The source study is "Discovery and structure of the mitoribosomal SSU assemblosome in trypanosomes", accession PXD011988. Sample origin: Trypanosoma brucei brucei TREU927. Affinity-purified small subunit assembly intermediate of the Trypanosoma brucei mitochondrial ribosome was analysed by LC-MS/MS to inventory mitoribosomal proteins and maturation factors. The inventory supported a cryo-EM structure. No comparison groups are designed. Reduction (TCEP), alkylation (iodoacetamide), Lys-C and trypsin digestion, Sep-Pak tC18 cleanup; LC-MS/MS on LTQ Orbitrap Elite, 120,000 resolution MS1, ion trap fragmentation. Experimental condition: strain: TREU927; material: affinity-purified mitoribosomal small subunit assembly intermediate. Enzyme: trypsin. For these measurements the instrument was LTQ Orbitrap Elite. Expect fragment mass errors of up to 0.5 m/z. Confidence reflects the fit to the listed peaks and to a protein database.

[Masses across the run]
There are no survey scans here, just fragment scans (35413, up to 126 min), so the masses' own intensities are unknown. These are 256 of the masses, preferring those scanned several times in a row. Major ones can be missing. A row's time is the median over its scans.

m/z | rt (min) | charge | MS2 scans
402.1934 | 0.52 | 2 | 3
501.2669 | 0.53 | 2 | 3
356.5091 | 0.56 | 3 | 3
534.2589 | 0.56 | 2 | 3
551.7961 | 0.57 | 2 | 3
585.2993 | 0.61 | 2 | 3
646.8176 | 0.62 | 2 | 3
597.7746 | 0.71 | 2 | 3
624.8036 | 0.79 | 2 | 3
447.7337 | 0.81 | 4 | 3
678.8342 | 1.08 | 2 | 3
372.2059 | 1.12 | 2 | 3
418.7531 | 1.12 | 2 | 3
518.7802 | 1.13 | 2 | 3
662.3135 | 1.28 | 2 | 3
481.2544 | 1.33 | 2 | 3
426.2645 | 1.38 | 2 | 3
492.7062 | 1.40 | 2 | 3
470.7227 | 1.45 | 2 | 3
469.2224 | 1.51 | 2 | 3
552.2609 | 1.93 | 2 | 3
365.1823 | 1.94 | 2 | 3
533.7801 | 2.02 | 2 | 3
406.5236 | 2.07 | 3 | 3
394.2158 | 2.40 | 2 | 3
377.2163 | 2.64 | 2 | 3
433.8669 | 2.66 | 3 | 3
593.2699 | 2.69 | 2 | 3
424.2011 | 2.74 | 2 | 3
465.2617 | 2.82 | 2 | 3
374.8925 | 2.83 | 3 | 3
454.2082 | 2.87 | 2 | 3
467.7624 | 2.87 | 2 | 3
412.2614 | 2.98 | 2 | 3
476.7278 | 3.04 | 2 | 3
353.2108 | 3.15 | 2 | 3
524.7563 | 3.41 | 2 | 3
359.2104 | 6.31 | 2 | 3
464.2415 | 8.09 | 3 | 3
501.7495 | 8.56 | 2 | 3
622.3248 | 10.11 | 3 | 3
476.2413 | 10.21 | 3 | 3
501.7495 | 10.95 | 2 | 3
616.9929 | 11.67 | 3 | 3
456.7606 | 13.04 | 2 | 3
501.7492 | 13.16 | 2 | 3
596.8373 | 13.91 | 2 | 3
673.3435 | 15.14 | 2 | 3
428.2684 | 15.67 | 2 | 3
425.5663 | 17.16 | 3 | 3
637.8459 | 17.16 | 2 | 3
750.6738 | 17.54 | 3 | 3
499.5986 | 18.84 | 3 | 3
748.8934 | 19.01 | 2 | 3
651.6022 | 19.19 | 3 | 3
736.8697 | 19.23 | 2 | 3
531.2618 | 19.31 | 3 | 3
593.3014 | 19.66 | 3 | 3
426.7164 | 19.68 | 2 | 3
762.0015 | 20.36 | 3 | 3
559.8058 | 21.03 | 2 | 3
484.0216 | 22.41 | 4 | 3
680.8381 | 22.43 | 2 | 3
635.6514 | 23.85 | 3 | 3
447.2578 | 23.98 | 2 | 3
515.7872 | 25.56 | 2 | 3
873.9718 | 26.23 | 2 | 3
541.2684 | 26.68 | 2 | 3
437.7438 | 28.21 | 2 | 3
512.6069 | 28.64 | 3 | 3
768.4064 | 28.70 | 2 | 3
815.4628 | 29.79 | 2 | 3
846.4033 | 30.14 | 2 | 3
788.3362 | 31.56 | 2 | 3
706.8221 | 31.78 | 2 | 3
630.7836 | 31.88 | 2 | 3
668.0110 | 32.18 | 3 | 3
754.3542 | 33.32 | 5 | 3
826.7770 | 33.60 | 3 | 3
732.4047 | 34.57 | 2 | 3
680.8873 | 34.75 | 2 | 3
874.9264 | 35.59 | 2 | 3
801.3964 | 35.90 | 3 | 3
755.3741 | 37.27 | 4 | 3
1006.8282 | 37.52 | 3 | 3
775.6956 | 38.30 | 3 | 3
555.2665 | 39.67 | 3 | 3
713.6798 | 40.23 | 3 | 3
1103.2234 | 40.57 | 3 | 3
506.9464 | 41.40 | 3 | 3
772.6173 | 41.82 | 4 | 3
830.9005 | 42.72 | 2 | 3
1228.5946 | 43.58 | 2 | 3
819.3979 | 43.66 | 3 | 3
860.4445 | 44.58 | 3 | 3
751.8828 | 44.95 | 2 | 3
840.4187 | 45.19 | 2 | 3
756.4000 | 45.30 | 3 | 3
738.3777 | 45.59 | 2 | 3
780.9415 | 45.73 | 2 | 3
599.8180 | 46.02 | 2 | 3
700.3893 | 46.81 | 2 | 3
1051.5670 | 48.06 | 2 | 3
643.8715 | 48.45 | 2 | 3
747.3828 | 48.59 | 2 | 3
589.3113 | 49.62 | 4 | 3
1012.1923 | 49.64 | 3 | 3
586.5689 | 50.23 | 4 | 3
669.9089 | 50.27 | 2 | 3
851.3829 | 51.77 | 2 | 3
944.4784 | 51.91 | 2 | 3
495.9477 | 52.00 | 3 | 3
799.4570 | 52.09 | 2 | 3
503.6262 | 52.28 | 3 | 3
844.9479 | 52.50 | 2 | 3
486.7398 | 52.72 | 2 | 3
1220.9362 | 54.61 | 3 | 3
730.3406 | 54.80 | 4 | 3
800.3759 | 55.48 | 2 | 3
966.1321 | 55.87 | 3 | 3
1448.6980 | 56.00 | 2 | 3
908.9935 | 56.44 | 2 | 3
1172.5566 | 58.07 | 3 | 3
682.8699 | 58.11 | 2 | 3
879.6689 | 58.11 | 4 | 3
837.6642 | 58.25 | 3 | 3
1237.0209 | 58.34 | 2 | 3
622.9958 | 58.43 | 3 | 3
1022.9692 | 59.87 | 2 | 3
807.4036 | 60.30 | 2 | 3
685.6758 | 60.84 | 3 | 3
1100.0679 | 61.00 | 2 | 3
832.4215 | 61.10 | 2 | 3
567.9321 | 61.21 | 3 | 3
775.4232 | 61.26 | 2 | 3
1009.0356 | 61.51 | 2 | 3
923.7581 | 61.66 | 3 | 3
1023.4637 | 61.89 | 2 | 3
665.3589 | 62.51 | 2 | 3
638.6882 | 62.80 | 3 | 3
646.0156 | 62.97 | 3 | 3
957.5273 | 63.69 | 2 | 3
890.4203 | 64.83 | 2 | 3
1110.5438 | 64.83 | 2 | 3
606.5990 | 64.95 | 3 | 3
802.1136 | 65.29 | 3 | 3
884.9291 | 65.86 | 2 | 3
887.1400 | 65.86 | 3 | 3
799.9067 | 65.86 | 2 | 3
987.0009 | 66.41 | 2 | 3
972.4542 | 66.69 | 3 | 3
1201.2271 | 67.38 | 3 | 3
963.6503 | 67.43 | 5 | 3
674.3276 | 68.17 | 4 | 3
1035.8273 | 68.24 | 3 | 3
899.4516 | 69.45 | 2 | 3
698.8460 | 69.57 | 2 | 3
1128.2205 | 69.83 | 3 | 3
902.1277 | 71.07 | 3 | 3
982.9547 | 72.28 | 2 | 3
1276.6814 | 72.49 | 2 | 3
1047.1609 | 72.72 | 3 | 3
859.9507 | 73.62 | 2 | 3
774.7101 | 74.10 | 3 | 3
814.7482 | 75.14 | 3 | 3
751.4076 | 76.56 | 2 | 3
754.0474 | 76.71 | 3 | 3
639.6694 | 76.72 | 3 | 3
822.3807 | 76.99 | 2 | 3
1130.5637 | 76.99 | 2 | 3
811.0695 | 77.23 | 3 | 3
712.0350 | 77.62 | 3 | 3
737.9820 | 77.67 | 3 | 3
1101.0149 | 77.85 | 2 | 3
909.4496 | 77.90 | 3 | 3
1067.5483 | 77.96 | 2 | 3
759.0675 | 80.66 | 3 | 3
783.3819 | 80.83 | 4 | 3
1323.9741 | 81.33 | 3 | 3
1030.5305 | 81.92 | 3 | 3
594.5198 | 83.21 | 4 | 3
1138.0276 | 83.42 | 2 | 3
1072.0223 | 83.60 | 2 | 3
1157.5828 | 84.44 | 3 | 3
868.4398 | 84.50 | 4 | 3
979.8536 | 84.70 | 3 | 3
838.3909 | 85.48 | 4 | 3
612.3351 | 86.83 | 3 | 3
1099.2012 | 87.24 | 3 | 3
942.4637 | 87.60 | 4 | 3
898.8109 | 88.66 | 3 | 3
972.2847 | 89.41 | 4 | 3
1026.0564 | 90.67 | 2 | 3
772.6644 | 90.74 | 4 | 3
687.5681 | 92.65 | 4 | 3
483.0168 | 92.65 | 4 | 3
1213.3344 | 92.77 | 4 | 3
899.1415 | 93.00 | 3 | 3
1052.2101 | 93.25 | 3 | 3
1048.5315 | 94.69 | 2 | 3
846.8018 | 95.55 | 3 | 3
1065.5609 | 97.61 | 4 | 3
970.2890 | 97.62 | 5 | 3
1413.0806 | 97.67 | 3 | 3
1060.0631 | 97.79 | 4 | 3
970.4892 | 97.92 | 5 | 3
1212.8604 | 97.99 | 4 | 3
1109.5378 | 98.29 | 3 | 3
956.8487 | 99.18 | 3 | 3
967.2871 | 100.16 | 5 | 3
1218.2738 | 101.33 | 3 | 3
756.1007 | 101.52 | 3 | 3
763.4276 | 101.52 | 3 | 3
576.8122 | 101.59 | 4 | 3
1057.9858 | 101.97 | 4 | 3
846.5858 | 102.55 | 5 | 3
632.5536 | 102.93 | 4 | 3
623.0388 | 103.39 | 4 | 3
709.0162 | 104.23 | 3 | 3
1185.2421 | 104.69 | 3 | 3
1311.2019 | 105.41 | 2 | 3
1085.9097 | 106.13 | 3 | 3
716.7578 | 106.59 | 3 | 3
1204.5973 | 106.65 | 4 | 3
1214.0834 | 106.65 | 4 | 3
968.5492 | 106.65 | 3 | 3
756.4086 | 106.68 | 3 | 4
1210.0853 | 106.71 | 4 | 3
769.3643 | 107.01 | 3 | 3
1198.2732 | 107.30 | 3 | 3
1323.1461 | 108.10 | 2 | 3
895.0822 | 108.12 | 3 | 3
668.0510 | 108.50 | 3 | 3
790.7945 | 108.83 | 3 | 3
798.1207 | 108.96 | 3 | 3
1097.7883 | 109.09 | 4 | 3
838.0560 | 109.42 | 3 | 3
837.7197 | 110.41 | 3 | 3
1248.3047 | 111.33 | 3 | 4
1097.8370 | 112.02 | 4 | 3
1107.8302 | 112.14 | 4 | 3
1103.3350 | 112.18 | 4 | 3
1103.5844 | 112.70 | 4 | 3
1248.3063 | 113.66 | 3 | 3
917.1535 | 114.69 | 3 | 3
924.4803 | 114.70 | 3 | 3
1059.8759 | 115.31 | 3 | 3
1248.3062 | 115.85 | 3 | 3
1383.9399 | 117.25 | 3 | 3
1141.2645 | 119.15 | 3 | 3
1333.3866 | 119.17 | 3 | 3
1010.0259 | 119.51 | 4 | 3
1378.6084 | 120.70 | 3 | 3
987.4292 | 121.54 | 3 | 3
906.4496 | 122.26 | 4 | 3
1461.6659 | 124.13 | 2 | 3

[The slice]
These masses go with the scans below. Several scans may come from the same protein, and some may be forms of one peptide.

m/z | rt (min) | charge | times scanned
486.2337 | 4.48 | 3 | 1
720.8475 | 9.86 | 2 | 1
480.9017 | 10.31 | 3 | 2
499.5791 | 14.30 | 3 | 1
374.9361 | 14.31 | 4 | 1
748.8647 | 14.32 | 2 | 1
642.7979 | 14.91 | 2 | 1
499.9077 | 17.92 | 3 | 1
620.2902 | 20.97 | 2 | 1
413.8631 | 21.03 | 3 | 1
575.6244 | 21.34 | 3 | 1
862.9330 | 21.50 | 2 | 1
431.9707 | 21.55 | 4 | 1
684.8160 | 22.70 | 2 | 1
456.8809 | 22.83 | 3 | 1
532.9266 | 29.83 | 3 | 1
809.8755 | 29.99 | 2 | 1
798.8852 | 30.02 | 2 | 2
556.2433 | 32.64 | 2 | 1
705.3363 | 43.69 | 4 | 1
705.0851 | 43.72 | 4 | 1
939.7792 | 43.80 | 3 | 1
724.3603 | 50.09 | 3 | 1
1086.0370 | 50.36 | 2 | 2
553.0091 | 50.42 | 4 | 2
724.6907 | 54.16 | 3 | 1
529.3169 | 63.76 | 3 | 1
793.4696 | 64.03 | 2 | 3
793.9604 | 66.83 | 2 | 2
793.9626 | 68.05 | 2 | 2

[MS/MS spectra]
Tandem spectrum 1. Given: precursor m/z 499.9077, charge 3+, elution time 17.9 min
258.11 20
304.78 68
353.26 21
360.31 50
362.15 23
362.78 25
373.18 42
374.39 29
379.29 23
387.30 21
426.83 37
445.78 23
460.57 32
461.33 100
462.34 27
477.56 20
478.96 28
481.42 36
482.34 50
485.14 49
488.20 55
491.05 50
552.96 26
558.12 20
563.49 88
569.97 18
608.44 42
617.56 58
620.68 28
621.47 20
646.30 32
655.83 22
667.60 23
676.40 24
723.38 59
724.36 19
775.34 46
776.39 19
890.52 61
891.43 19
Ion assignments: 360.31 [y3]; 461.33 [y4]; 608.44 [y5]; 304.78 [y5(2+)]; 723.38 [y6]; 362.15 [y6(2+)]; 426.83 [y7(2+)]; 563.49 [y9(2+)]; 620.68 [y10(2+)]; 258.11 [b2]; 373.18 [b3]; 646.30 [b5]; 775.34 [b6]; 890.52 [b7]; 445.78 [b7(2+)]; 569.97 [b9(2+)]; 676.40 [b11(2+)]; 353.26 [y6-H2O(2+)]; 379.29 [b6-H2O(2+)]; 462.34 [y4 iso1]; 724.36 [y6 iso1]; 776.39 [b6 iso1]; 891.43 [b7 iso1]
Interpretation: TRN[Deamidated]SWEDFTGRK (98%)
Protein: Large ribosomal subunit protein uL15/eL18 domain-containing protein (Tb05.6E7.1030, Q57U68)

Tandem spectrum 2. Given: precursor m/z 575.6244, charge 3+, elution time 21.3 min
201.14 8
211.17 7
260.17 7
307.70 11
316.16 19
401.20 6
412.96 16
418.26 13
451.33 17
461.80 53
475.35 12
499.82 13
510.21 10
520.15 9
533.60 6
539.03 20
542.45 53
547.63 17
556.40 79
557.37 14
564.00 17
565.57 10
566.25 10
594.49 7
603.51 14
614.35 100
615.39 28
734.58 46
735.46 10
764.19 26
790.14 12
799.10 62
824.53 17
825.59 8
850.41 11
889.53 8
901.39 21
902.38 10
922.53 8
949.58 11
Ion assignments: 418.26 [y4]; 614.35 [y6]; 307.70 [y6(2+)]; 824.53 [y8]; 412.96 [y8(2+)]; 539.03 [y10(2+)]; 603.51 [y11(2+)]; 734.58 [y13(2+)]; 799.10 [y14(2+)]; 520.15 [b4]; 764.19 [b6]; 901.39 [b7]; 451.33 [b7(2+)]; 499.82 [b8(2+)]; 556.40 [b9(2+)]; 401.20 [y4-NH3]; 594.49 [y11-H2O(2+)]; 790.14 [y14-H2O(2+)]; 615.39 [y6 iso1]; 825.59 [y8 iso1]; 902.38 [b7 iso1]
Interpretation: KEFDEDHPLPVVGSR (99%)
Protein: Large ribosomal subunit protein uL15/eL18 domain-containing protein (Tb05.6E7.1030, Q57U68)

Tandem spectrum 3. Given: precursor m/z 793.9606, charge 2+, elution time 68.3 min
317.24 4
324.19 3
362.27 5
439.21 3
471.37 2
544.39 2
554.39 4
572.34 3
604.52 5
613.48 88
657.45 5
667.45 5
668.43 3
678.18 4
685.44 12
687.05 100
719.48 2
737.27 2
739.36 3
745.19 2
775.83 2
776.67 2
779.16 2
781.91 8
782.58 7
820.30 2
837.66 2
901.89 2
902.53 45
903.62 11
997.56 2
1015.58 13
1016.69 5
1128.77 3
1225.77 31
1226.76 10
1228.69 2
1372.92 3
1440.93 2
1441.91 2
Ion assignments: 902.53 [y8]; 1015.58 [y9]; 1128.77 [y10]; 1225.77 [y11]; 613.48 [y11(2+)]; 1372.92 [y12]; 687.05 [y12(2+)]; 362.27 [b3]; 572.34 [b5]; 685.44 [b6]; 1228.69 [b11]; 1440.93 [b13]; 997.56 [y9-H2O]; 604.52 [y11-H2O(2+)]; 554.39 [b5-H2O]; 667.45 [b6-H2O]; 782.58 [b7-H2O]; 544.39 [a5]; 657.45 [a6]; 903.62 [y8 iso1]; 1016.69 [y9 iso1]; 1226.76 [y11 iso1]; 1441.91 [b13 iso1]
Interpretation: TIFPLIN[Deamidated]SNNLLVK (35%); or TIFPLINSN[Deamidated]NLLVK (30%); or TIFPLINSNN[Deamidated]LLVK (30%)
The site of the modification is ambiguous.
Protein: Large ribosomal subunit protein uL15/eL18 domain-containing protein (Tb05.6E7.1030, Q57U68)

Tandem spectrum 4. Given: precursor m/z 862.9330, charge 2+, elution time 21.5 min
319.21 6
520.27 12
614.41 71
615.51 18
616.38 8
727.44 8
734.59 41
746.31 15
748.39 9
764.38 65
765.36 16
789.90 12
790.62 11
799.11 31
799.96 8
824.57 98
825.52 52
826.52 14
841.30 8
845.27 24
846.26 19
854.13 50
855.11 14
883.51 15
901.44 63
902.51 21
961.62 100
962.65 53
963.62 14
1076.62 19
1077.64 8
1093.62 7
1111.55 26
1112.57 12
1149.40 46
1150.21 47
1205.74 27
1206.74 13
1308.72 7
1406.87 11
Same neutral mass as scan 2, in a different charge state and at about the same time. The peaks in common include scan 2's b4, b6, b7, y6, y8, y13(2+) and y14(2+).
Ion assignments: 319.21 [y3]; 614.41 [y6]; 727.44 [y7]; 824.57 [y8]; 961.62 [y9]; 1076.62 [y10]; 1205.74 [y11]; 734.59 [y13(2+)]; 799.11 [y14(2+)]; 520.27 [b4]; 764.38 [b6]; 901.44 [b7]; 1111.55 [b9]; 1406.87 [b12]; 789.90 [y14-H2O(2+)]; 746.31 [b6-H2O]; 883.51 [b7-H2O]; 1093.62 [b9-H2O]; 854.13 [p-H2O(2+)]; 615.51 [y6 iso1]; 765.36 [b6 iso1]; 825.52 [y8 iso1]; 902.51 [b7 iso1]; 962.65 [y9 iso1]; 1077.64 [y10 iso1]; 1112.57 [b9 iso1]; 1206.74 [y11 iso1]
Interpretation: KEFDEDHPLPVVGSR (99%)
Protein: Large ribosomal subunit protein uL15/eL18 domain-containing protein (Tb05.6E7.1030, Q57U68)

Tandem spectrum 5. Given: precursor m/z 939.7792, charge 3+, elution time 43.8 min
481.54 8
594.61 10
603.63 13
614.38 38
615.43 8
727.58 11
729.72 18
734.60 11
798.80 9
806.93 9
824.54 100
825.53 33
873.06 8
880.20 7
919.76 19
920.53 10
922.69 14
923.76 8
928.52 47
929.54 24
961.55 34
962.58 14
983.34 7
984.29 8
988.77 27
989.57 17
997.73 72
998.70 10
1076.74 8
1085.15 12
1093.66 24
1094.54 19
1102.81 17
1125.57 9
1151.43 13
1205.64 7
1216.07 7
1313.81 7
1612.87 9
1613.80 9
Relative to scan 4, the neutral mass is about 1092.46 Da heavier. The peaks in common include that scan's y6, y7, y8, y9, y10, y11, y13(2+) and y14(2+). Shifted by that mass: scan 4's b4 to 1612.87 (b13 here).
Ion assignments: 614.38 [y6]; 727.58 [y7]; 824.54 [y8]; 961.55 [y9]; 481.54 [y9(2+)]; 1076.74 [y10]; 1205.64 [y11]; 603.63 [y11(2+)]; 734.60 [y13(2+)]; 798.80 [y14(2+)]; 1216.07 [y21(2+)]; 873.06 [y22(3+)]; 880.20 [b7]; 1612.87 [b13]; 806.93 [b13(2+)]; 997.73 [b16(2+)]; 1102.81 [b18(2+)]; 1093.66 [y19(2+) or b18-H2O(2+)]; 1151.43 [y20(2+) or b19(2+)]; 615.43 [y6 iso1]; 825.53 [y8 iso1]; 962.58 [y9 iso1]; 1613.80 [b13 iso1]
Interpretation: NSWEDFTGRKEFDEDHPLPVVGSR (99%)
Protein: Large ribosomal subunit protein uL15/eL18 domain-containing protein (Tb05.6E7.1030, Q57U68)

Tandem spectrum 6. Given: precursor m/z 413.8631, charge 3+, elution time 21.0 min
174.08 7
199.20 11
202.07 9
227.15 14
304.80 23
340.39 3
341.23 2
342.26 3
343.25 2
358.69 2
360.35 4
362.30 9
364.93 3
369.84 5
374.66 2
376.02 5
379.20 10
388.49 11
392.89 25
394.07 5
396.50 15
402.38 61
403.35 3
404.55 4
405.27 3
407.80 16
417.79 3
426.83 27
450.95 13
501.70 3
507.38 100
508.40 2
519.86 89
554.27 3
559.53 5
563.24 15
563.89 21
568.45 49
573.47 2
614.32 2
Against scan 1, the neutral mass is about 258.13 Da lighter. Recurring here: scan 1's y5(2+), y6(2+), y7(2+) and y9(2+). Shifted by that mass: that scan's b5 to 388.49 (b3 here).
Ion assignments: 304.80 [y5(2+)]; 362.30 [y6(2+)]; 426.83 [y7(2+)]; 519.86 [y8(2+)]; 563.24 [y9(2+)]; 202.07 [b2]; 388.49 [b3]; 614.32 [b5-H2O]; 174.08 [a2]
Interpretation: NSWEDFTGRK (98%)
Protein: Large ribosomal subunit protein uL15/eL18 domain-containing protein (Tb05.6E7.1030, Q57U68)

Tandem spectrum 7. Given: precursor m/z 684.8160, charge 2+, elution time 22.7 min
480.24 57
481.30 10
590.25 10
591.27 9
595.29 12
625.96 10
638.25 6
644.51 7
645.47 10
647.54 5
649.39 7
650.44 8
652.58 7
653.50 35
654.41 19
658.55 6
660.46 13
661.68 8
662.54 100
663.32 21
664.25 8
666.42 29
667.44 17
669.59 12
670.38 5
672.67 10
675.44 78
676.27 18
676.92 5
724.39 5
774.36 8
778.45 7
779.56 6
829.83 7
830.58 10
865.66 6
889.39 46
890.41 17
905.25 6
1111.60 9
Ion assignments: 480.24 [y4]; 595.29 [y5]; 724.39 [y6]; 1111.60 [y9]; 774.36 [b6]; 889.39 [b7]; 675.44 [p-H2O(2+)]; 481.30 [y4 iso1]; 890.41 [b7 iso1]
Interpretation: TRNSWEDFTGR (90%)
Protein: Large ribosomal subunit protein uL15/eL18 domain-containing protein (Tb05.6E7.1030, Q57U68)

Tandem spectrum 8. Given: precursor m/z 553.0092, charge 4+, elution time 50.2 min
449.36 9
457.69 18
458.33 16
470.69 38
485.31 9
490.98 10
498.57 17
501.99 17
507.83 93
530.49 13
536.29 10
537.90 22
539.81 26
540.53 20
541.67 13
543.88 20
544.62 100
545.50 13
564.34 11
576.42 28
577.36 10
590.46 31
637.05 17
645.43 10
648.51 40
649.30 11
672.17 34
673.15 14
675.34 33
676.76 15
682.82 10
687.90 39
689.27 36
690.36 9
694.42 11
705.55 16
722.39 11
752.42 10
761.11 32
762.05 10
Ion assignments: 576.42 [y5]; 689.27 [y6]; 457.69 [y8(2+)]; 675.34 [y16(3+)]; 648.51 [b9(2+)]; 761.11 [b11(2+)]; 577.36 [y5 iso1]; 690.36 [y6 iso1]
Interpretation: WNHWDQYLNPQITQSIK plus a calcium ion in place of two protons (+37.947 Da), site not determined (30%)
Protein: Large ribosomal subunit protein uL15/eL18 domain-containing protein (Tb05.6E7.1030, Q57U68), if the peptide is right

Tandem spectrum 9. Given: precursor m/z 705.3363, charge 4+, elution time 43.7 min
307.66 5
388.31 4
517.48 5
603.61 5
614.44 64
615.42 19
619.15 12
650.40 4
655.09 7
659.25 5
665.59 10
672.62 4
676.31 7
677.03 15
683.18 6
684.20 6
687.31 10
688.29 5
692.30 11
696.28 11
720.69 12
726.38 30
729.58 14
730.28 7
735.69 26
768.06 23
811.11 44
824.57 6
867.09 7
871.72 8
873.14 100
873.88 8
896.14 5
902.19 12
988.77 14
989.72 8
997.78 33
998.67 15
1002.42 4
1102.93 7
Ion assignments: 614.44 [y6]; 307.66 [y6(2+)]; 824.57 [y8]; 603.61 [y11(2+)]; 811.11 [y21(3+)]; 873.14 [y22(3+)]; 902.19 [y23(3+)]; 388.31 [b3]; 871.72 [b14(2+)]; 997.78 [b16(2+)]; 665.59 [b16(3+)]; 735.69 [b18(3+)]; 729.58 [y19(3+) or b18-H2O(3+)]; 768.06 [y20(3+) or b19(3+)]; 988.77 [b16-H2O(2+) or b16-NH3(2+)]; 615.42 [y6 iso1]
Interpretation: NSWEDFTGRKEFDEDHPLPVVGSR isolated at M+1 (70%); or N[Deamidated]SWEDFTGRKEFDEDHPLPVVGSR (20%)
The extra dalton could be deamidation or an isotope peak.
Protein: Large ribosomal subunit protein uL15/eL18 domain-containing protein (Tb05.6E7.1030, Q57U68)

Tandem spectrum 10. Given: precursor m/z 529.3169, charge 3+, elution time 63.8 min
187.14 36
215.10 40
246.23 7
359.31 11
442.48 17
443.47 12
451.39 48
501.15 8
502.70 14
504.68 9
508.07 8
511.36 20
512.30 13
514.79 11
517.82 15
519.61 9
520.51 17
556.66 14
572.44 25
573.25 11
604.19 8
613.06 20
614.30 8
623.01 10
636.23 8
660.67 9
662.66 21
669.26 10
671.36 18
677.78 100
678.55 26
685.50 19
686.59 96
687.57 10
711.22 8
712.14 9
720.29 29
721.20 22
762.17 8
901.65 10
Ion assignments: 246.23 [y2]; 359.31 [y3]; 901.65 [y8]; 451.39 [y8(2+)]; 508.07 [y9(2+)]; 613.06 [y11(2+)]; 686.59 [y12(2+)]; 215.10 [b2]; 572.44 [b5]; 685.50 [b6]; 501.15 [b9(2+)]; 442.48 [y8-H2O(2+)]; 604.19 [y11-H2O(2+)]; 187.14 [a2]; 573.25 [b5 iso1]
Interpretation: TIFPLINSNNLLVK (90%)
Protein: Large ribosomal subunit protein uL15/eL18 domain-containing protein (Tb05.6E7.1030, Q57U68)

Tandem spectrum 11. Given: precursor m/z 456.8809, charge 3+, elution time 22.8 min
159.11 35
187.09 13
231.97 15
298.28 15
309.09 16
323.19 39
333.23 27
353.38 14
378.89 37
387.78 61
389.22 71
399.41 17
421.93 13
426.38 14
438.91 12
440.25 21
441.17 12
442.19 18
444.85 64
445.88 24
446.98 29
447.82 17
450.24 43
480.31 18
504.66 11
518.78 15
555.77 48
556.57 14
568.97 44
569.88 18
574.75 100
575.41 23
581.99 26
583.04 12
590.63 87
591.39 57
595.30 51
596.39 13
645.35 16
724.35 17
The same neutral mass as scan 7, in a different charge state and at about the same time. Recurring here: that scan's y4, y5 and y6.
Ion assignments: 231.97 [y2]; 333.23 [y3]; 480.31 [y4]; 595.30 [y5]; 298.28 [y5(2+)]; 724.35 [y6]; 645.35 [b5]; 323.19 [b5(2+)]; 387.78 [b6(2+)]; 518.78 [b8(2+)]; 442.19 [b4-NH3]; 378.89 [b6-H2O(2+)]; 159.11 [imm W]; 596.39 [y5 iso1]
Interpretation: TRNSWEDFTGR (99%)
Protein: Large ribosomal subunit protein uL15/eL18 domain-containing protein (Tb05.6E7.1030, Q57U68)

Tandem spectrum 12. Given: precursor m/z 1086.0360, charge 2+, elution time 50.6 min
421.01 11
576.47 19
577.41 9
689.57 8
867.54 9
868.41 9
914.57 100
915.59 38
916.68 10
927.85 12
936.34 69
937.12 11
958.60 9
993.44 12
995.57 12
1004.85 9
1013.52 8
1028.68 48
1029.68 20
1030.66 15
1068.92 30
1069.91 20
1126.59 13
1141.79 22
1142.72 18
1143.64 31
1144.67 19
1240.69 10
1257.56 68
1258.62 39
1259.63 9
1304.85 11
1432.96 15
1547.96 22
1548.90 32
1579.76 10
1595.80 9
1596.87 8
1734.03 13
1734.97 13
Ion assignments: 576.47 [y5]; 689.57 [y6]; 914.57 [y8]; 1028.68 [y9]; 1141.79 [y10]; 1304.85 [y11]; 1432.96 [y12]; 1547.96 [y13]; 1734.03 [y14]; 936.34 [y15(2+)]; 993.44 [y16(2+)]; 1143.64 [b8]; 1257.56 [b9]; 1595.80 [b12]; 1013.52 [b7-NH3]; 1126.59 [b8-NH3]; 1240.69 [b9-NH3]; 867.54 [b6 or y14(2+)]; 577.41 [y5 iso1]; 915.59 [y8 iso1]; 1029.68 [y9 iso1]; 1142.72 [y10 iso1]; 1144.67 [b8 iso1]; 1258.62 [b9 iso1]; 1596.87 [b12 iso1]; 1734.97 [y14 iso1]
Interpretation: WNHWDQYLNPQITQSIK (99%)
Protein: Large ribosomal subunit protein uL15/eL18 domain-containing protein (Tb05.6E7.1030, Q57U68)

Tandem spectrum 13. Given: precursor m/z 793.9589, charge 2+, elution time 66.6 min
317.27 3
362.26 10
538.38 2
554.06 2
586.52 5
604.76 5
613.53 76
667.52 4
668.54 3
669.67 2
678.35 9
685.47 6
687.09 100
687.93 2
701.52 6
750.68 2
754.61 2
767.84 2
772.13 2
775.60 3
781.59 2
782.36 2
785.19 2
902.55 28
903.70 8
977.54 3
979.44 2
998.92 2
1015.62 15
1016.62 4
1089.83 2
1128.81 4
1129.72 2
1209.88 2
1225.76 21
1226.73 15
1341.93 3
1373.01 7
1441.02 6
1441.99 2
Ion assignments: 586.52 [y5]; 701.52 [y6]; 902.55 [y8]; 1015.62 [y9]; 1128.81 [y10]; 1225.76 [y11]; 613.53 [y11(2+)]; 1373.01 [y12]; 687.09 [y12(2+)]; 362.26 [b3]; 685.47 [b6]; 1341.93 [b12]; 1441.02 [b13]; 667.52 [b6-H2O]; 781.59 [b7-H2O]; 678.35 [y12-H2O(2+) or y12-NH3(2+)]; 785.19 [p-H2O(2+)]; 903.70 [y8 iso1]; 1016.62 [y9 iso1]; 1129.72 [y10 iso1]; 1226.73 [y11 iso1]; 1441.99 [b13 iso1]
Interpretation: TIFPLINSN[Deamidated]NLLVK (80%); or TIFPLINSNN[Deamidated]LLVK (15%)
The site of the modification is ambiguous.
Protein: Large ribosomal subunit protein uL15/eL18 domain-containing protein (Tb05.6E7.1030, Q57U68)

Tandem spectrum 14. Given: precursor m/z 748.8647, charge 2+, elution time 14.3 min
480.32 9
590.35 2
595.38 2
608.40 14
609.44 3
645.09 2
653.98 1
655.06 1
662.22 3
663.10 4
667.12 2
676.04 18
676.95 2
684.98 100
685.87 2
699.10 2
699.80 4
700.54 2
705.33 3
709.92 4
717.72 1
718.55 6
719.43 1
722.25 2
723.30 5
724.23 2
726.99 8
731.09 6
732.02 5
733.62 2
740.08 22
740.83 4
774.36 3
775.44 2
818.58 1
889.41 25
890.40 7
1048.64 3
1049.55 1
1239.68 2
Compared with scan 1, the neutral mass is about 0.99 Da lighter. The peaks in common include scan 1's b11(2+), y5 and y6.
Ion assignments: 608.40 [y5]; 723.30 [y6]; 774.36 [b6]; 889.41 [b7]; 676.04 [b11(2+)]; 705.33 [y6-H2O]; 740.08 [p-H2O(2+)]; 609.44 [y5 iso1]; 724.23 [y6 iso1]; 775.44 [b6 iso1]; 890.40 [b7 iso1]
Interpretation: TRNSWEDFTGRK (90%)
Protein: Large ribosomal subunit protein uL15/eL18 domain-containing protein (Tb05.6E7.1030, Q57U68)

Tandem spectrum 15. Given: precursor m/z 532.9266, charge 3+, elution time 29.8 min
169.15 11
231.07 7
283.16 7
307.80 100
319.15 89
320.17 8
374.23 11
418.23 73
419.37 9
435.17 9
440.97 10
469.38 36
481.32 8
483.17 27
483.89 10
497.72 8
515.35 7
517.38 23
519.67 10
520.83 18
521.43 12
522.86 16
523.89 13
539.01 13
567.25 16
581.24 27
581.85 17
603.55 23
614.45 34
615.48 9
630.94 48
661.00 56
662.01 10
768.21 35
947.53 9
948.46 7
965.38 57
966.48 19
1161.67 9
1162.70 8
Against scan 2, this peptide measures about 128.09 Da lighter. Recurring here: scan 2's y4, y6, y6(2+), y10(2+) and y11(2+).
Ion assignments: 319.15 [y3]; 418.23 [y4]; 517.38 [y5]; 614.45 [y6]; 307.80 [y6(2+)]; 481.32 [y9(2+)]; 539.01 [y10(2+)]; 603.55 [y11(2+)]; 661.00 [y12(2+)]; 440.97 [y12(3+)]; 521.43 [b4]; 374.23 [b3-H2O]; 965.38 [b8-H2O]; 483.17 [b8-H2O(2+)]; 581.24 [b10-H2O(2+)]; 630.94 [b11-H2O(2+)]; 419.37 [y4 iso1]; 615.48 [y6 iso1]; 966.48 [b8-H2O iso1]
Interpretation: EFDEDHPLPVVGSR (99%)
Protein: Large ribosomal subunit protein uL15/eL18 domain-containing protein (Tb05.6E7.1030, Q57U68)

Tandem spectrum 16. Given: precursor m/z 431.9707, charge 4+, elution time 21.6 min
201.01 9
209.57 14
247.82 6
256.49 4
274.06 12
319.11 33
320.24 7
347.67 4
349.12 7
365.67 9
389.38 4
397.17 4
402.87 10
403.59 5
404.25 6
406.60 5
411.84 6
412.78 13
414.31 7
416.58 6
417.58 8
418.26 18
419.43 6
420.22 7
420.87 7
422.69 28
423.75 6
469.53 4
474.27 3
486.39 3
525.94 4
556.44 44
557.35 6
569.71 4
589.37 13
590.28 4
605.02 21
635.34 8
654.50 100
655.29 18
Same neutral mass as scan 2, at another charge and at about the same time. Recurring here: scan 2's b9(2+), y4 and y8(2+).
Ion assignments: 319.11 [y3]; 418.26 [y4]; 209.57 [y4(2+)]; 412.78 [y8(2+)]; 402.87 [y11(3+)]; 556.44 [b9(2+)]; 605.02 [b10(2+)]; 654.50 [b11(2+)]; 419.43 [y4 iso1]
Interpretation: KEFDEDHPLPVVGSR (90%)
Protein: Large ribosomal subunit protein uL15/eL18 domain-containing protein (Tb05.6E7.1030, Q57U68)

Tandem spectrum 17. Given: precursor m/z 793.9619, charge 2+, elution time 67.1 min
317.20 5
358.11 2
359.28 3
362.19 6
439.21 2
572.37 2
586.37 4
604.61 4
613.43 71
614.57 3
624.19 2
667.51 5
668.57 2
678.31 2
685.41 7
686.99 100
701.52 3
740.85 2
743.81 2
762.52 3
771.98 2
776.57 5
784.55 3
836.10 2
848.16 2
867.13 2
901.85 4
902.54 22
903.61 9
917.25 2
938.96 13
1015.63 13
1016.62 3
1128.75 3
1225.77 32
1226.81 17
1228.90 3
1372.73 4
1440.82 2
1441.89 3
Against scan 10, the neutral mass is about 0.98 Da heavier. The peaks in common include scan 10's b5, b6, y3, y11(2+) and y12(2+).
Ion assignments: 359.28 [y3]; 586.37 [y5]; 701.52 [y6]; 902.54 [y8]; 1015.63 [y9]; 1128.75 [y10]; 1225.77 [y11]; 613.43 [y11(2+)]; 1372.73 [y12]; 686.99 [y12(2+)]; 362.19 [b3]; 572.37 [b5]; 685.41 [b6]; 1440.82 [b13]; 667.51 [b6-H2O]; 668.57 [b6-H2O iso1]; 903.61 [y8 iso1]; 1016.62 [y9 iso1]; 1226.81 [y11 iso1]
Interpretation: TIFPLINSN[Deamidated]NLLVK (80%); or TIFPLIN[Deamidated]SNNLLVK (10%); or TIFPLINSNN[Deamidated]LLVK (5%)
The site of the modification is ambiguous.
Protein: Large ribosomal subunit protein uL15/eL18 domain-containing protein (Tb05.6E7.1030, Q57U68)

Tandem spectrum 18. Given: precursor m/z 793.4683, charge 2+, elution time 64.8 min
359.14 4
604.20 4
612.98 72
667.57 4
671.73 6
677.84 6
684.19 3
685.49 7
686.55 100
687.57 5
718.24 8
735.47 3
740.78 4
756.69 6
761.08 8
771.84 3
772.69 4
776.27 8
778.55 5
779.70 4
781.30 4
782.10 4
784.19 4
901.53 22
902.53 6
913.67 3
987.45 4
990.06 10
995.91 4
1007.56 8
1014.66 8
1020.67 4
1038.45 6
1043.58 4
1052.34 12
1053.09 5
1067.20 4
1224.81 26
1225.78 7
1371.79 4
The same neutral mass as scan 10, in a different charge state. Shared peaks include scan 10's b6, y3, y8, y11(2+) and y12(2+).
Ion assignments: 359.14 [y3]; 901.53 [y8]; 1014.66 [y9]; 1224.81 [y11]; 612.98 [y11(2+)]; 1371.79 [y12]; 686.55 [y12(2+)]; 685.49 [b6]; 667.57 [b6-H2O]; 902.53 [y8 iso1]; 1225.78 [y11 iso1]
Interpretation: TIFPLINSNNLLVK (90%)
Protein: Large ribosomal subunit protein uL15/eL18 domain-containing protein (Tb05.6E7.1030, Q57U68)

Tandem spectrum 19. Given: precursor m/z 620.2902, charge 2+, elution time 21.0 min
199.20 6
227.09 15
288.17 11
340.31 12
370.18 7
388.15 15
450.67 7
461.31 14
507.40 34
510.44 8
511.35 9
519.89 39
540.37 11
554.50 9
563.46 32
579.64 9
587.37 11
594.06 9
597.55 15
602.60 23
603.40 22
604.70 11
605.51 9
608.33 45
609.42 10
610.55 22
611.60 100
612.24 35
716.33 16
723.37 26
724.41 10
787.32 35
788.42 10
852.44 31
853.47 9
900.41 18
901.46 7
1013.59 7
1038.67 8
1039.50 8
Same neutral mass as scan 6, in a different charge state and at about the same time. Recurring here: that scan's b3, y8(2+) and y9(2+).
Ion assignments: 461.31 [y4]; 608.33 [y5]; 723.37 [y6]; 852.44 [y7]; 1038.67 [y8]; 519.89 [y8(2+)]; 563.46 [y9(2+)]; 388.15 [b3]; 554.50 [y9-H2O(2+)]; 370.18 [b3-H2O]; 611.60 [p-H2O(2+)]; 612.24 [p-NH3(2+)]; 609.42 [y5 iso1]; 724.41 [y6 iso1]; 853.47 [y7 iso1]
Interpretation: NSWEDFTGRK (95%)
Protein: Large ribosomal subunit protein uL15/eL18 domain-containing protein (Tb05.6E7.1030, Q57U68)

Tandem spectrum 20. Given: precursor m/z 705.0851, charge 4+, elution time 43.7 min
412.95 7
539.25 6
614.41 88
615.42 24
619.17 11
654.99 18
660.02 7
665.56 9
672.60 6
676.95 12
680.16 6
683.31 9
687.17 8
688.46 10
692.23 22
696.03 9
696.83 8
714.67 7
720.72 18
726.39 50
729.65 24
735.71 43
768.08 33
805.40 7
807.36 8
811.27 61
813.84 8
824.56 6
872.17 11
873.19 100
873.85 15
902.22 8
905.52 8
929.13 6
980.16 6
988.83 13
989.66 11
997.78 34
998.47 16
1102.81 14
The same neutral mass as scan 5, in a different charge state and at about the same time. Shared peaks include scan 5's b16(2+), b18(2+), y6, y8 and y22(3+).
Ion assignments: 614.41 [y6]; 824.56 [y8]; 412.95 [y8(2+)]; 873.19 [y22(3+)]; 929.13 [b15(2+)]; 997.78 [b16(2+)]; 665.56 [b16(3+)]; 1102.81 [b18(2+)]; 735.71 [b18(3+)]; 729.65 [y19(3+) or b18-H2O(3+)]; 768.08 [y20(3+) or b19(3+)]; 615.42 [y6 iso1]
Interpretation: NSWEDFTGRKEFDEDHPLPVVGSR (90%)
Protein: Large ribosomal subunit protein uL15/eL18 domain-containing protein (Tb05.6E7.1030, Q57U68)

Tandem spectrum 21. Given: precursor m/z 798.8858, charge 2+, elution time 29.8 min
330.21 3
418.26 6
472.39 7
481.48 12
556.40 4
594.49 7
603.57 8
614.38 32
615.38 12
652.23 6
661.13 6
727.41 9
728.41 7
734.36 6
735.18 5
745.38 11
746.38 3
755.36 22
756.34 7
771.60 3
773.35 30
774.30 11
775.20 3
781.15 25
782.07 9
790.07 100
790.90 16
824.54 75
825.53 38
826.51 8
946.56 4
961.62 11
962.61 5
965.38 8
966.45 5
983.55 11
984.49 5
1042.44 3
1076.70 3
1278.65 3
The same neutral mass as scan 15, at another charge and at about the same time. The peaks in common include scan 15's y4, y6, y9(2+), y11(2+) and y12(2+).
Ion assignments: 418.26 [y4]; 614.38 [y6]; 727.41 [y7]; 824.54 [y8]; 961.62 [y9]; 481.48 [y9(2+)]; 1076.70 [y10]; 603.57 [y11(2+)]; 661.13 [y12(2+)]; 734.36 [y13(2+)]; 773.35 [b6]; 983.55 [b8]; 1278.65 [b11]; 472.39 [y9-H2O(2+)]; 594.49 [y11-H2O(2+)]; 755.36 [b6-H2O]; 965.38 [b8-H2O]; 745.38 [a6]; 790.07 [p-H2O(2+)]; 615.38 [y6 iso1]; 756.34 [b6-H2O iso1]; 774.30 [b6 iso1]; 825.53 [y8 iso1]; 962.61 [y9 iso1]; 984.49 [b8 iso1]
Interpretation: EFDEDHPLPVVGSR (99%)
Protein: Large ribosomal subunit protein uL15/eL18 domain-containing protein (Tb05.6E7.1030, Q57U68)

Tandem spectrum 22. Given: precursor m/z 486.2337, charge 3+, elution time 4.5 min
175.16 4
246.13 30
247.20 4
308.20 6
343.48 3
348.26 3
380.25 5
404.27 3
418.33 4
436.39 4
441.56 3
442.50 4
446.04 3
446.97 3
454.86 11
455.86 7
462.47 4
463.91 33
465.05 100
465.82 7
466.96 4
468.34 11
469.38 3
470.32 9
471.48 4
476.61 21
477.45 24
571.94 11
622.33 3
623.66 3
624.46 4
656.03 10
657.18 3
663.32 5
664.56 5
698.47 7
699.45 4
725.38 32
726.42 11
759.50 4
Ion assignments: 622.33 [y5]; 759.50 [y6]; 380.25 [y6(2+)]; 470.32 [b4]; 698.47 [b6]; 418.33 [b7(2+)]; 571.94 [b9(2+)]; 656.03 [b11(2+)]; 699.45 [b6 iso1]
Interpretation: REAIPMHM[Oxidation]C[Carbamidomethyl]PAK (90%)
Protein: Large ribosomal subunit protein uL15/eL18 domain-containing protein (Tb05.6E7.1030, Q57U68)

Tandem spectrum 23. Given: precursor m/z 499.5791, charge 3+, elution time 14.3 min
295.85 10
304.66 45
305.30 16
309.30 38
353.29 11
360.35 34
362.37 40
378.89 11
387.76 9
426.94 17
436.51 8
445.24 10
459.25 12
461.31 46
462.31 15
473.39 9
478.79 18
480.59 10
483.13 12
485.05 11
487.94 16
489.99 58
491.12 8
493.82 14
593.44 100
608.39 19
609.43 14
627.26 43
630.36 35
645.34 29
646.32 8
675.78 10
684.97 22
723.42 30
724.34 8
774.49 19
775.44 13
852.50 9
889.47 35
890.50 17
Same neutral mass as scan 14, at another charge and at about the same time. Shared peaks include scan 14's b6, b7, b11(2+), y5 and y6.
Ion assignments: 360.35 [y3]; 461.31 [y4]; 608.39 [y5]; 304.66 [y5(2+)]; 723.42 [y6]; 362.37 [y6(2+)]; 852.50 [y7]; 426.94 [y7(2+)]; 459.25 [b4]; 645.34 [b5]; 774.49 [b6]; 387.76 [b6(2+)]; 889.47 [b7]; 445.24 [b7(2+)]; 675.78 [b11(2+)]; 353.29 [y6-H2O(2+)]; 378.89 [b6-H2O(2+)]; 436.51 [b7-H2O(2+)]; 493.82 [p-H2O(3+)]; 462.31 [y4 iso1]; 646.32 [b5 iso1]; 724.34 [y6 iso1]; 890.50 [b7 iso1]
Interpretation: TRNSWEDFTGRK (99%)
Protein: Large ribosomal subunit protein uL15/eL18 domain-containing protein (Tb05.6E7.1030, Q57U68)

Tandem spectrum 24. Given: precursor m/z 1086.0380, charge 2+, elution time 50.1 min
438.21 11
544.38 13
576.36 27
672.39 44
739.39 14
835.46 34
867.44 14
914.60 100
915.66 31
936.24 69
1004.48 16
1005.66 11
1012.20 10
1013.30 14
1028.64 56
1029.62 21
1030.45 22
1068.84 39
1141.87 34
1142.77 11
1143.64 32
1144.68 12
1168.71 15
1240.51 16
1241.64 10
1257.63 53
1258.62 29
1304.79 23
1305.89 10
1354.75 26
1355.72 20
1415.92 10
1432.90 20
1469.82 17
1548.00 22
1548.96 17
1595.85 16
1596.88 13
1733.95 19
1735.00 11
Same precursor as scan 12. Shared peaks include scan 12's y8, y9, y10, y11, y12, y13, y14 and y15(2+).
Ion assignments: 576.36 [y5]; 914.60 [y8]; 1028.64 [y9]; 1141.87 [y10]; 1304.79 [y11]; 1432.90 [y12]; 1548.00 [y13]; 1733.95 [y14]; 936.24 [y15(2+)]; 438.21 [b3]; 739.39 [b5]; 867.44 [b6]; 1030.45 [b7]; 1143.64 [b8]; 1257.63 [b9]; 1354.75 [b10]; 1595.85 [b12]; 1415.92 [y12-NH3]; 1240.51 [b9-NH3]; 915.66 [y8 iso1]; 1029.62 [y9 iso1]; 1142.77 [y10 iso1]; 1144.68 [b8 iso1]; 1241.64 [b9-NH3 iso1]; 1258.62 [b9 iso1]; 1305.89 [y11 iso1]; 1355.72 [b10 iso1]; 1548.96 [y13 iso1]; 1596.88 [b12 iso1]; 1735.00 [y14 iso1]
Interpretation: WNHWDQYLNPQITQSIK (99%)
Protein: Large ribosomal subunit protein uL15/eL18 domain-containing protein (Tb05.6E7.1030, Q57U68)

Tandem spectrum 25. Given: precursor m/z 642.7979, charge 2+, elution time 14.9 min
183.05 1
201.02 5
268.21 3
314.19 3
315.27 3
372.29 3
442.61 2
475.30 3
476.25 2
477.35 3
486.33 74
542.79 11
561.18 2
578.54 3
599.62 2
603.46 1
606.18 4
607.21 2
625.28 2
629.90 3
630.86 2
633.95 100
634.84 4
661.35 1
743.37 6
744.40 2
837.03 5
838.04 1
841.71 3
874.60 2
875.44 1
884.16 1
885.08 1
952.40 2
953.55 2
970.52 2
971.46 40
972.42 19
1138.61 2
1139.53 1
Ion assignments: 315.27 [y3]; 475.30 [y4]; 606.18 [y5]; 743.37 [y6]; 372.29 [y6(2+)]; 971.46 [y8]; 486.33 [y8(2+)]; 542.79 [y9(2+)]; 578.54 [y10(2+)]; 201.02 [b2]; 314.19 [b3]; 970.52 [b8]; 661.35 [b6-H2O]; 952.40 [b8-H2O]; 633.95 [p-H2O(2+)]; 607.21 [y5 iso1]; 744.40 [y6 iso1]; 972.42 [y8 iso1]
Interpretation: EAIPMHMC[Carbamidomethyl]PAK (99%)
Protein: Large ribosomal subunit protein uL15/eL18 domain-containing protein (Tb05.6E7.1030, Q57U68)

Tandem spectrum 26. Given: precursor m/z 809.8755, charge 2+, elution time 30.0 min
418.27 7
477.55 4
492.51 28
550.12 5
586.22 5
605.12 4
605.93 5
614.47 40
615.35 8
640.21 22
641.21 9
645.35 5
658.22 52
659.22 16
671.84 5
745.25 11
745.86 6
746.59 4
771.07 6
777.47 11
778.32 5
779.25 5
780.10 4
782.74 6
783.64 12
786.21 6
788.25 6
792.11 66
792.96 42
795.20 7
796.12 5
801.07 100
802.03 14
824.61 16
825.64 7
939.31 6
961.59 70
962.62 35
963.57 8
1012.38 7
Ion assignments: no assignments
Interpretation: no reliable match

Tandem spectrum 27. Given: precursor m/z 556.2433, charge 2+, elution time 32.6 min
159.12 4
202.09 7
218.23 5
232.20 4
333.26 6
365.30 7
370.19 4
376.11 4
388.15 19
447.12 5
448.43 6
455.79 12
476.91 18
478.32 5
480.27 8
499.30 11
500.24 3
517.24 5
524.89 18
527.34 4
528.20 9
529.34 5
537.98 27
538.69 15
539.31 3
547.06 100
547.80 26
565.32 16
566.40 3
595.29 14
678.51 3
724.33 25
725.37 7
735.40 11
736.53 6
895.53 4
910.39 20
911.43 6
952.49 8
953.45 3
Compared with scan 19, this peptide measures about 128.09 Da lighter. Shared peaks include scan 19's b3. Moved by the same mass: scan 19's y4 to 333.26 (y3 here), y5 to 480.27 (y4 here), y6 to 595.29 (y5 here), y7 to 724.33 (y6 here), y8 to 910.39 (y7 here).
Ion assignments: 232.20 [y2]; 333.26 [y3]; 480.27 [y4]; 595.29 [y5]; 724.33 [y6]; 910.39 [y7]; 455.79 [y7(2+)]; 202.09 [b2]; 388.15 [b3]; 517.24 [b4]; 370.19 [b3-H2O]; 499.30 [y8(2+) or b4-H2O]; 547.06 [p-H2O(2+)]; 159.12 [imm W]; 725.37 [y6 iso1]; 911.43 [y7 iso1]
Interpretation: NSWEDFTGR (99%)
Protein: Large ribosomal subunit protein uL15/eL18 domain-containing protein (Tb05.6E7.1030, Q57U68)

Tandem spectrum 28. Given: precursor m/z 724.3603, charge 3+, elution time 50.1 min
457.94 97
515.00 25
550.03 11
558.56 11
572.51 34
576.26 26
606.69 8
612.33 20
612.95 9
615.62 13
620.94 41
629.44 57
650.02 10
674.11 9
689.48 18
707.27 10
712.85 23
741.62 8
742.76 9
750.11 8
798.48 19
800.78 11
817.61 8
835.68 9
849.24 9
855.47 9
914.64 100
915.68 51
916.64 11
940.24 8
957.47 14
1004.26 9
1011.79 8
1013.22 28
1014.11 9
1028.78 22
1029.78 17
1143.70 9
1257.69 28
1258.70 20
Same neutral mass as scan 12, at another charge. The peaks in common include scan 12's b8, b9, y5, y6, y8 and y9.
Ion assignments: 576.26 [y5]; 689.48 [y6]; 817.61 [y7]; 914.64 [y8]; 457.94 [y8(2+)]; 1028.78 [y9]; 515.00 [y9(2+)]; 1143.70 [b8]; 572.51 [b8(2+)]; 1257.69 [b9]; 629.44 [b9(2+)]; 798.48 [b12(2+)]; 849.24 [b13(2+)]; 1013.22 [b16(2+)]; 1011.79 [y9-NH3]; 1004.26 [b16-H2O(2+)]; 915.68 [y8 iso1]; 1029.78 [y9 iso1]; 1258.70 [b9 iso1]
Interpretation: WNHWDQYLNPQITQSIK (90%)
Protein: Large ribosomal subunit protein uL15/eL18 domain-containing protein (Tb05.6E7.1030, Q57U68)

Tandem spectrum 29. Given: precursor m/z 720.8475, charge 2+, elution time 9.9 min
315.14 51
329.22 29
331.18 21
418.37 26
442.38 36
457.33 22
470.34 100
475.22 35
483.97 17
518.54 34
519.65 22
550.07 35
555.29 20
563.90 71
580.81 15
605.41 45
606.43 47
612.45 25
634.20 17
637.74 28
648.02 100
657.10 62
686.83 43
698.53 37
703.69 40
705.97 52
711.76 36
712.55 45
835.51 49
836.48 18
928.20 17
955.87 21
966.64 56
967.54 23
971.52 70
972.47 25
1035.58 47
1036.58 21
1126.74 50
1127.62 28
Against scan 22, the neutral mass is about 16.00 Da lighter. Recurring here: scan 22's b4, b6 and b7(2+). Shifted by that mass, divided by the ion's charge: that scan's b9(2+) to 563.90, b11(2+) to 648.02, y5 to 606.43.
Ion assignments: 315.14 [y3]; 475.22 [y4]; 606.43 [y5]; 971.52 [y8]; 470.34 [b4]; 698.53 [b6]; 835.51 [b7]; 418.37 [b7(2+)]; 966.64 [b8]; 483.97 [b8(2+)]; 1126.74 [b9]; 563.90 [b9(2+)]; 612.45 [b10(2+)]; 648.02 [b11(2+)]; 457.33 [y4-H2O]; 329.22 [a3]; 711.76 [p-H2O(2+)]; 836.48 [b7 iso1]; 967.54 [b8 iso1]; 972.47 [y8 iso1]; 1127.62 [b9 iso1]
Interpretation: REAIPMHMC[Carbamidomethyl]PAK (99%)
Protein: Large ribosomal subunit protein uL15/eL18 domain-containing protein (Tb05.6E7.1030, Q57U68)

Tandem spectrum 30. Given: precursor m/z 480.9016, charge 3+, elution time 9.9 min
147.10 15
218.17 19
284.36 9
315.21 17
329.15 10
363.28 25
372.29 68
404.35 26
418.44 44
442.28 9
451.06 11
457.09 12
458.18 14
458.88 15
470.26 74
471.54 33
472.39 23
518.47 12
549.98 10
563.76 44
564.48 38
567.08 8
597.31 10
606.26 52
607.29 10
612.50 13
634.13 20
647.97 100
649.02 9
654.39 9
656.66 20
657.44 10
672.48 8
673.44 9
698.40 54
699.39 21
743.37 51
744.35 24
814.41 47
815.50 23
The same neutral mass as scan 29, at another charge and at about the same time. The peaks in common include scan 29's b4, b6, b7(2+), b9(2+), b10(2+), b11(2+), y3 and y5.
Ion assignments: 147.10 [y1]; 218.17 [y2]; 315.21 [y3]; 606.26 [y5]; 743.37 [y6]; 372.29 [y6(2+)]; 470.26 [b4]; 284.36 [b5(2+)]; 698.40 [b6]; 418.44 [b7(2+)]; 563.76 [b9(2+)]; 612.50 [b10(2+)]; 647.97 [b11(2+)]; 458.18 [y4-NH3]; 329.15 [a3]; 442.28 [a4]; 607.29 [y5 iso1]; 699.39 [b6 iso1]; 744.35 [y6 iso1]
Interpretation: REAIPMHMC[Carbamidomethyl]PAK (99%)
Protein: Large ribosomal subunit protein uL15/eL18 domain-containing protein (Tb05.6E7.1030, Q57U68)

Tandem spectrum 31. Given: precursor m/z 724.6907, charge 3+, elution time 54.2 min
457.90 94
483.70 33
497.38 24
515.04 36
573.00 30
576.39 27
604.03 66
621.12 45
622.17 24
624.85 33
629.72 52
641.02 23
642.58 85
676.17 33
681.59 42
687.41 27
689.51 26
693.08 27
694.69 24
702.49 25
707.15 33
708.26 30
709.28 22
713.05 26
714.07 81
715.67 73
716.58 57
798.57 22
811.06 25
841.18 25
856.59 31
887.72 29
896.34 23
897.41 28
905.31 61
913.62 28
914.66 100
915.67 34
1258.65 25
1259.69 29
Against scan 28, the neutral mass is about 0.99 Da heavier. Recurring here: scan 28's b8(2+), b9(2+), y5, y6, y8, y8(2+) and y9(2+).
Ion assignments: 576.39 [y5]; 689.51 [y6]; 914.66 [y8]; 457.90 [y8(2+)]; 515.04 [y9(2+)]; 573.00 [b8(2+)]; 1258.65 [b9]; 629.72 [b9(2+)]; 913.62 [b14(2+)]; 915.67 [y8 iso1]
Interpretation: WN[Deamidated]HWDQYLNPQITQSIK (50%); or WNHWDQYLN[Deamidated]PQITQSIK (15%); or WNHWDQ[Deamidated]YLNPQITQSIK (10%)
The site of the modification is ambiguous.
Protein: Large ribosomal subunit protein uL15/eL18 domain-containing protein (Tb05.6E7.1030, Q57U68), if the peptide is right

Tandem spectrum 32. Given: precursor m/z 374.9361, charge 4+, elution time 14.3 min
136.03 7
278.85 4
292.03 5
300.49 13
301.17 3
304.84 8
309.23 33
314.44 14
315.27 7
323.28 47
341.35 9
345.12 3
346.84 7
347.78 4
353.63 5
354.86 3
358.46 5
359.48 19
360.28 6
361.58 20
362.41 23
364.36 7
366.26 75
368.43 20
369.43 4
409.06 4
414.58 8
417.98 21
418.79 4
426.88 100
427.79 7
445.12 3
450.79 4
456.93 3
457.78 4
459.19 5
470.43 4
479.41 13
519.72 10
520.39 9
Same neutral mass as scan 23, in a different charge state and at about the same time. Recurring here: that scan's b4, y5(2+), y6(2+) and y7(2+).
Ion assignments: 304.84 [y5(2+)]; 362.41 [y6(2+)]; 426.88 [y7(2+)]; 519.72 [y8(2+)]; 459.19 [b4]; 323.28 [b5(2+)]
Interpretation: TRNSWEDFTGRK (98%)
Protein: Large ribosomal subunit protein uL15/eL18 domain-containing protein (Tb05.6E7.1030, Q57U68)

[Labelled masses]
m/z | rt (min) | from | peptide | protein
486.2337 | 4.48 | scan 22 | REAIPMHM[Oxidation]C[Carbamidomethyl]PAK | Large ribosomal subunit protein uL15/eL18 domain-containing protein (Q57U68)
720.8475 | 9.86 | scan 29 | REAIPMHMC[Carbamidomethyl]PAK | Large ribosomal subunit protein uL15/eL18 domain-containing protein (Q57U68)
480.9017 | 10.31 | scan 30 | REAIPMHMC[Carbamidomethyl]PAK | Large ribosomal subunit protein uL15/eL18 domain-containing protein (Q57U68)
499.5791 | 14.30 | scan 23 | TRNSWEDFTGRK | Large ribosomal subunit protein uL15/eL18 domain-containing protein (Q57U68)
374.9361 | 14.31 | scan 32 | TRNSWEDFTGRK | Large ribosomal subunit protein uL15/eL18 domain-containing protein (Q57U68)
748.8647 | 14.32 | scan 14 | TRNSWEDFTGRK | Large ribosomal subunit protein uL15/eL18 domain-containing protein (Q57U68)
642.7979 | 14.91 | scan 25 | EAIPMHMC[Carbamidomethyl]PAK | Large ribosomal subunit protein uL15/eL18 domain-containing protein (Q57U68)
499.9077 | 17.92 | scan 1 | TRN[Deamidated]SWEDFTGRK | Large ribosomal subunit protein uL15/eL18 domain-containing protein (Q57U68)
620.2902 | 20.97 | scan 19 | NSWEDFTGRK | Large ribosomal subunit protein uL15/eL18 domain-containing protein (Q57U68)
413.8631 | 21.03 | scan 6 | NSWEDFTGRK | Large ribosomal subunit protein uL15/eL18 domain-containing protein (Q57U68)
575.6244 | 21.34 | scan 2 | KEFDEDHPLPVVGSR | Large ribosomal subunit protein uL15/eL18 domain-containing protein (Q57U68)
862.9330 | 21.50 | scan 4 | KEFDEDHPLPVVGSR | Large ribosomal subunit protein uL15/eL18 domain-containing protein (Q57U68)
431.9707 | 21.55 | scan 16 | KEFDEDHPLPVVGSR | Large ribosomal subunit protein uL15/eL18 domain-containing protein (Q57U68)
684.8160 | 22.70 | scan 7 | TRNSWEDFTGR | Large ribosomal subunit protein uL15/eL18 domain-containing protein (Q57U68)
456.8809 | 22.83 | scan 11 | TRNSWEDFTGR | Large ribosomal subunit protein uL15/eL18 domain-containing protein (Q57U68)
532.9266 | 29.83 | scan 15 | EFDEDHPLPVVGSR | Large ribosomal subunit protein uL15/eL18 domain-containing protein (Q57U68)
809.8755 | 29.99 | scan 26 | not assigned | -
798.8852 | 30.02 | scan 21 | EFDEDHPLPVVGSR | Large ribosomal subunit protein uL15/eL18 domain-containing protein (Q57U68)
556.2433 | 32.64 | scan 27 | NSWEDFTGR | Large ribosomal subunit protein uL15/eL18 domain-containing protein (Q57U68)
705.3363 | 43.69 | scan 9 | NSWEDFTGRKEFDEDHPLPVVGSR isolated at M+1 (uncertain) | Large ribosomal subunit protein uL15/eL18 domain-containing protein (Q57U68)
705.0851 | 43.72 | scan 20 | NSWEDFTGRKEFDEDHPLPVVGSR | Large ribosomal subunit protein uL15/eL18 domain-containing protein (Q57U68)
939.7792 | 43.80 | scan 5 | NSWEDFTGRKEFDEDHPLPVVGSR | Large ribosomal subunit protein uL15/eL18 domain-containing protein (Q57U68)
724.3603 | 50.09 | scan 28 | WNHWDQYLNPQITQSIK | Large ribosomal subunit protein uL15/eL18 domain-containing protein (Q57U68)
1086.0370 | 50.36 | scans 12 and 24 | WNHWDQYLNPQITQSIK | Large ribosomal subunit protein uL15/eL18 domain-containing protein (Q57U68)
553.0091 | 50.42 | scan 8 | WNHWDQYLNPQITQSIK with a calcium ion in place of two protons (+37.947 Da) (unlocalised) (only a guess) | Large ribosomal subunit protein uL15/eL18 domain-containing protein (Q57U68), if the peptide is right
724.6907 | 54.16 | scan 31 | WN[Deamidated]HWDQYLNPQITQSIK (uncertain) | Large ribosomal subunit protein uL15/eL18 domain-containing protein (Q57U68), if the peptide is right
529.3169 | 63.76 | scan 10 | TIFPLINSNNLLVK | Large ribosomal subunit protein uL15/eL18 domain-containing protein (Q57U68)
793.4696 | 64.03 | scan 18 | TIFPLINSNNLLVK | Large ribosomal subunit protein uL15/eL18 domain-containing protein (Q57U68)
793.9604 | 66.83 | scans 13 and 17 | TIFPLINSN[Deamidated]NLLVK (site uncertain) | Large ribosomal subunit protein uL15/eL18 domain-containing protein (Q57U68)
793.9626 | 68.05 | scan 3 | TIFPLIN[Deamidated]SNNLLVK (site uncertain) | Large ribosomal subunit protein uL15/eL18 domain-containing protein (Q57U68)

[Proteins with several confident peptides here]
- Scans 1, 2, 3, 4, 5, 6, 7, 9, 10, 11, 12, 13, 14, 15, 16, 17, 18, 19, 20, 21, 22, 23, 24, 25, 27, 28, 29, 30 and 32: 11 peptides of Large ribosomal subunit protein uL15/eL18 domain-containing protein (Tb05.6E7.1030, Q57U68). These scans cover residues 18-69 and 79-95 of its 374 residues. Scans 8 and 31 may belong here too.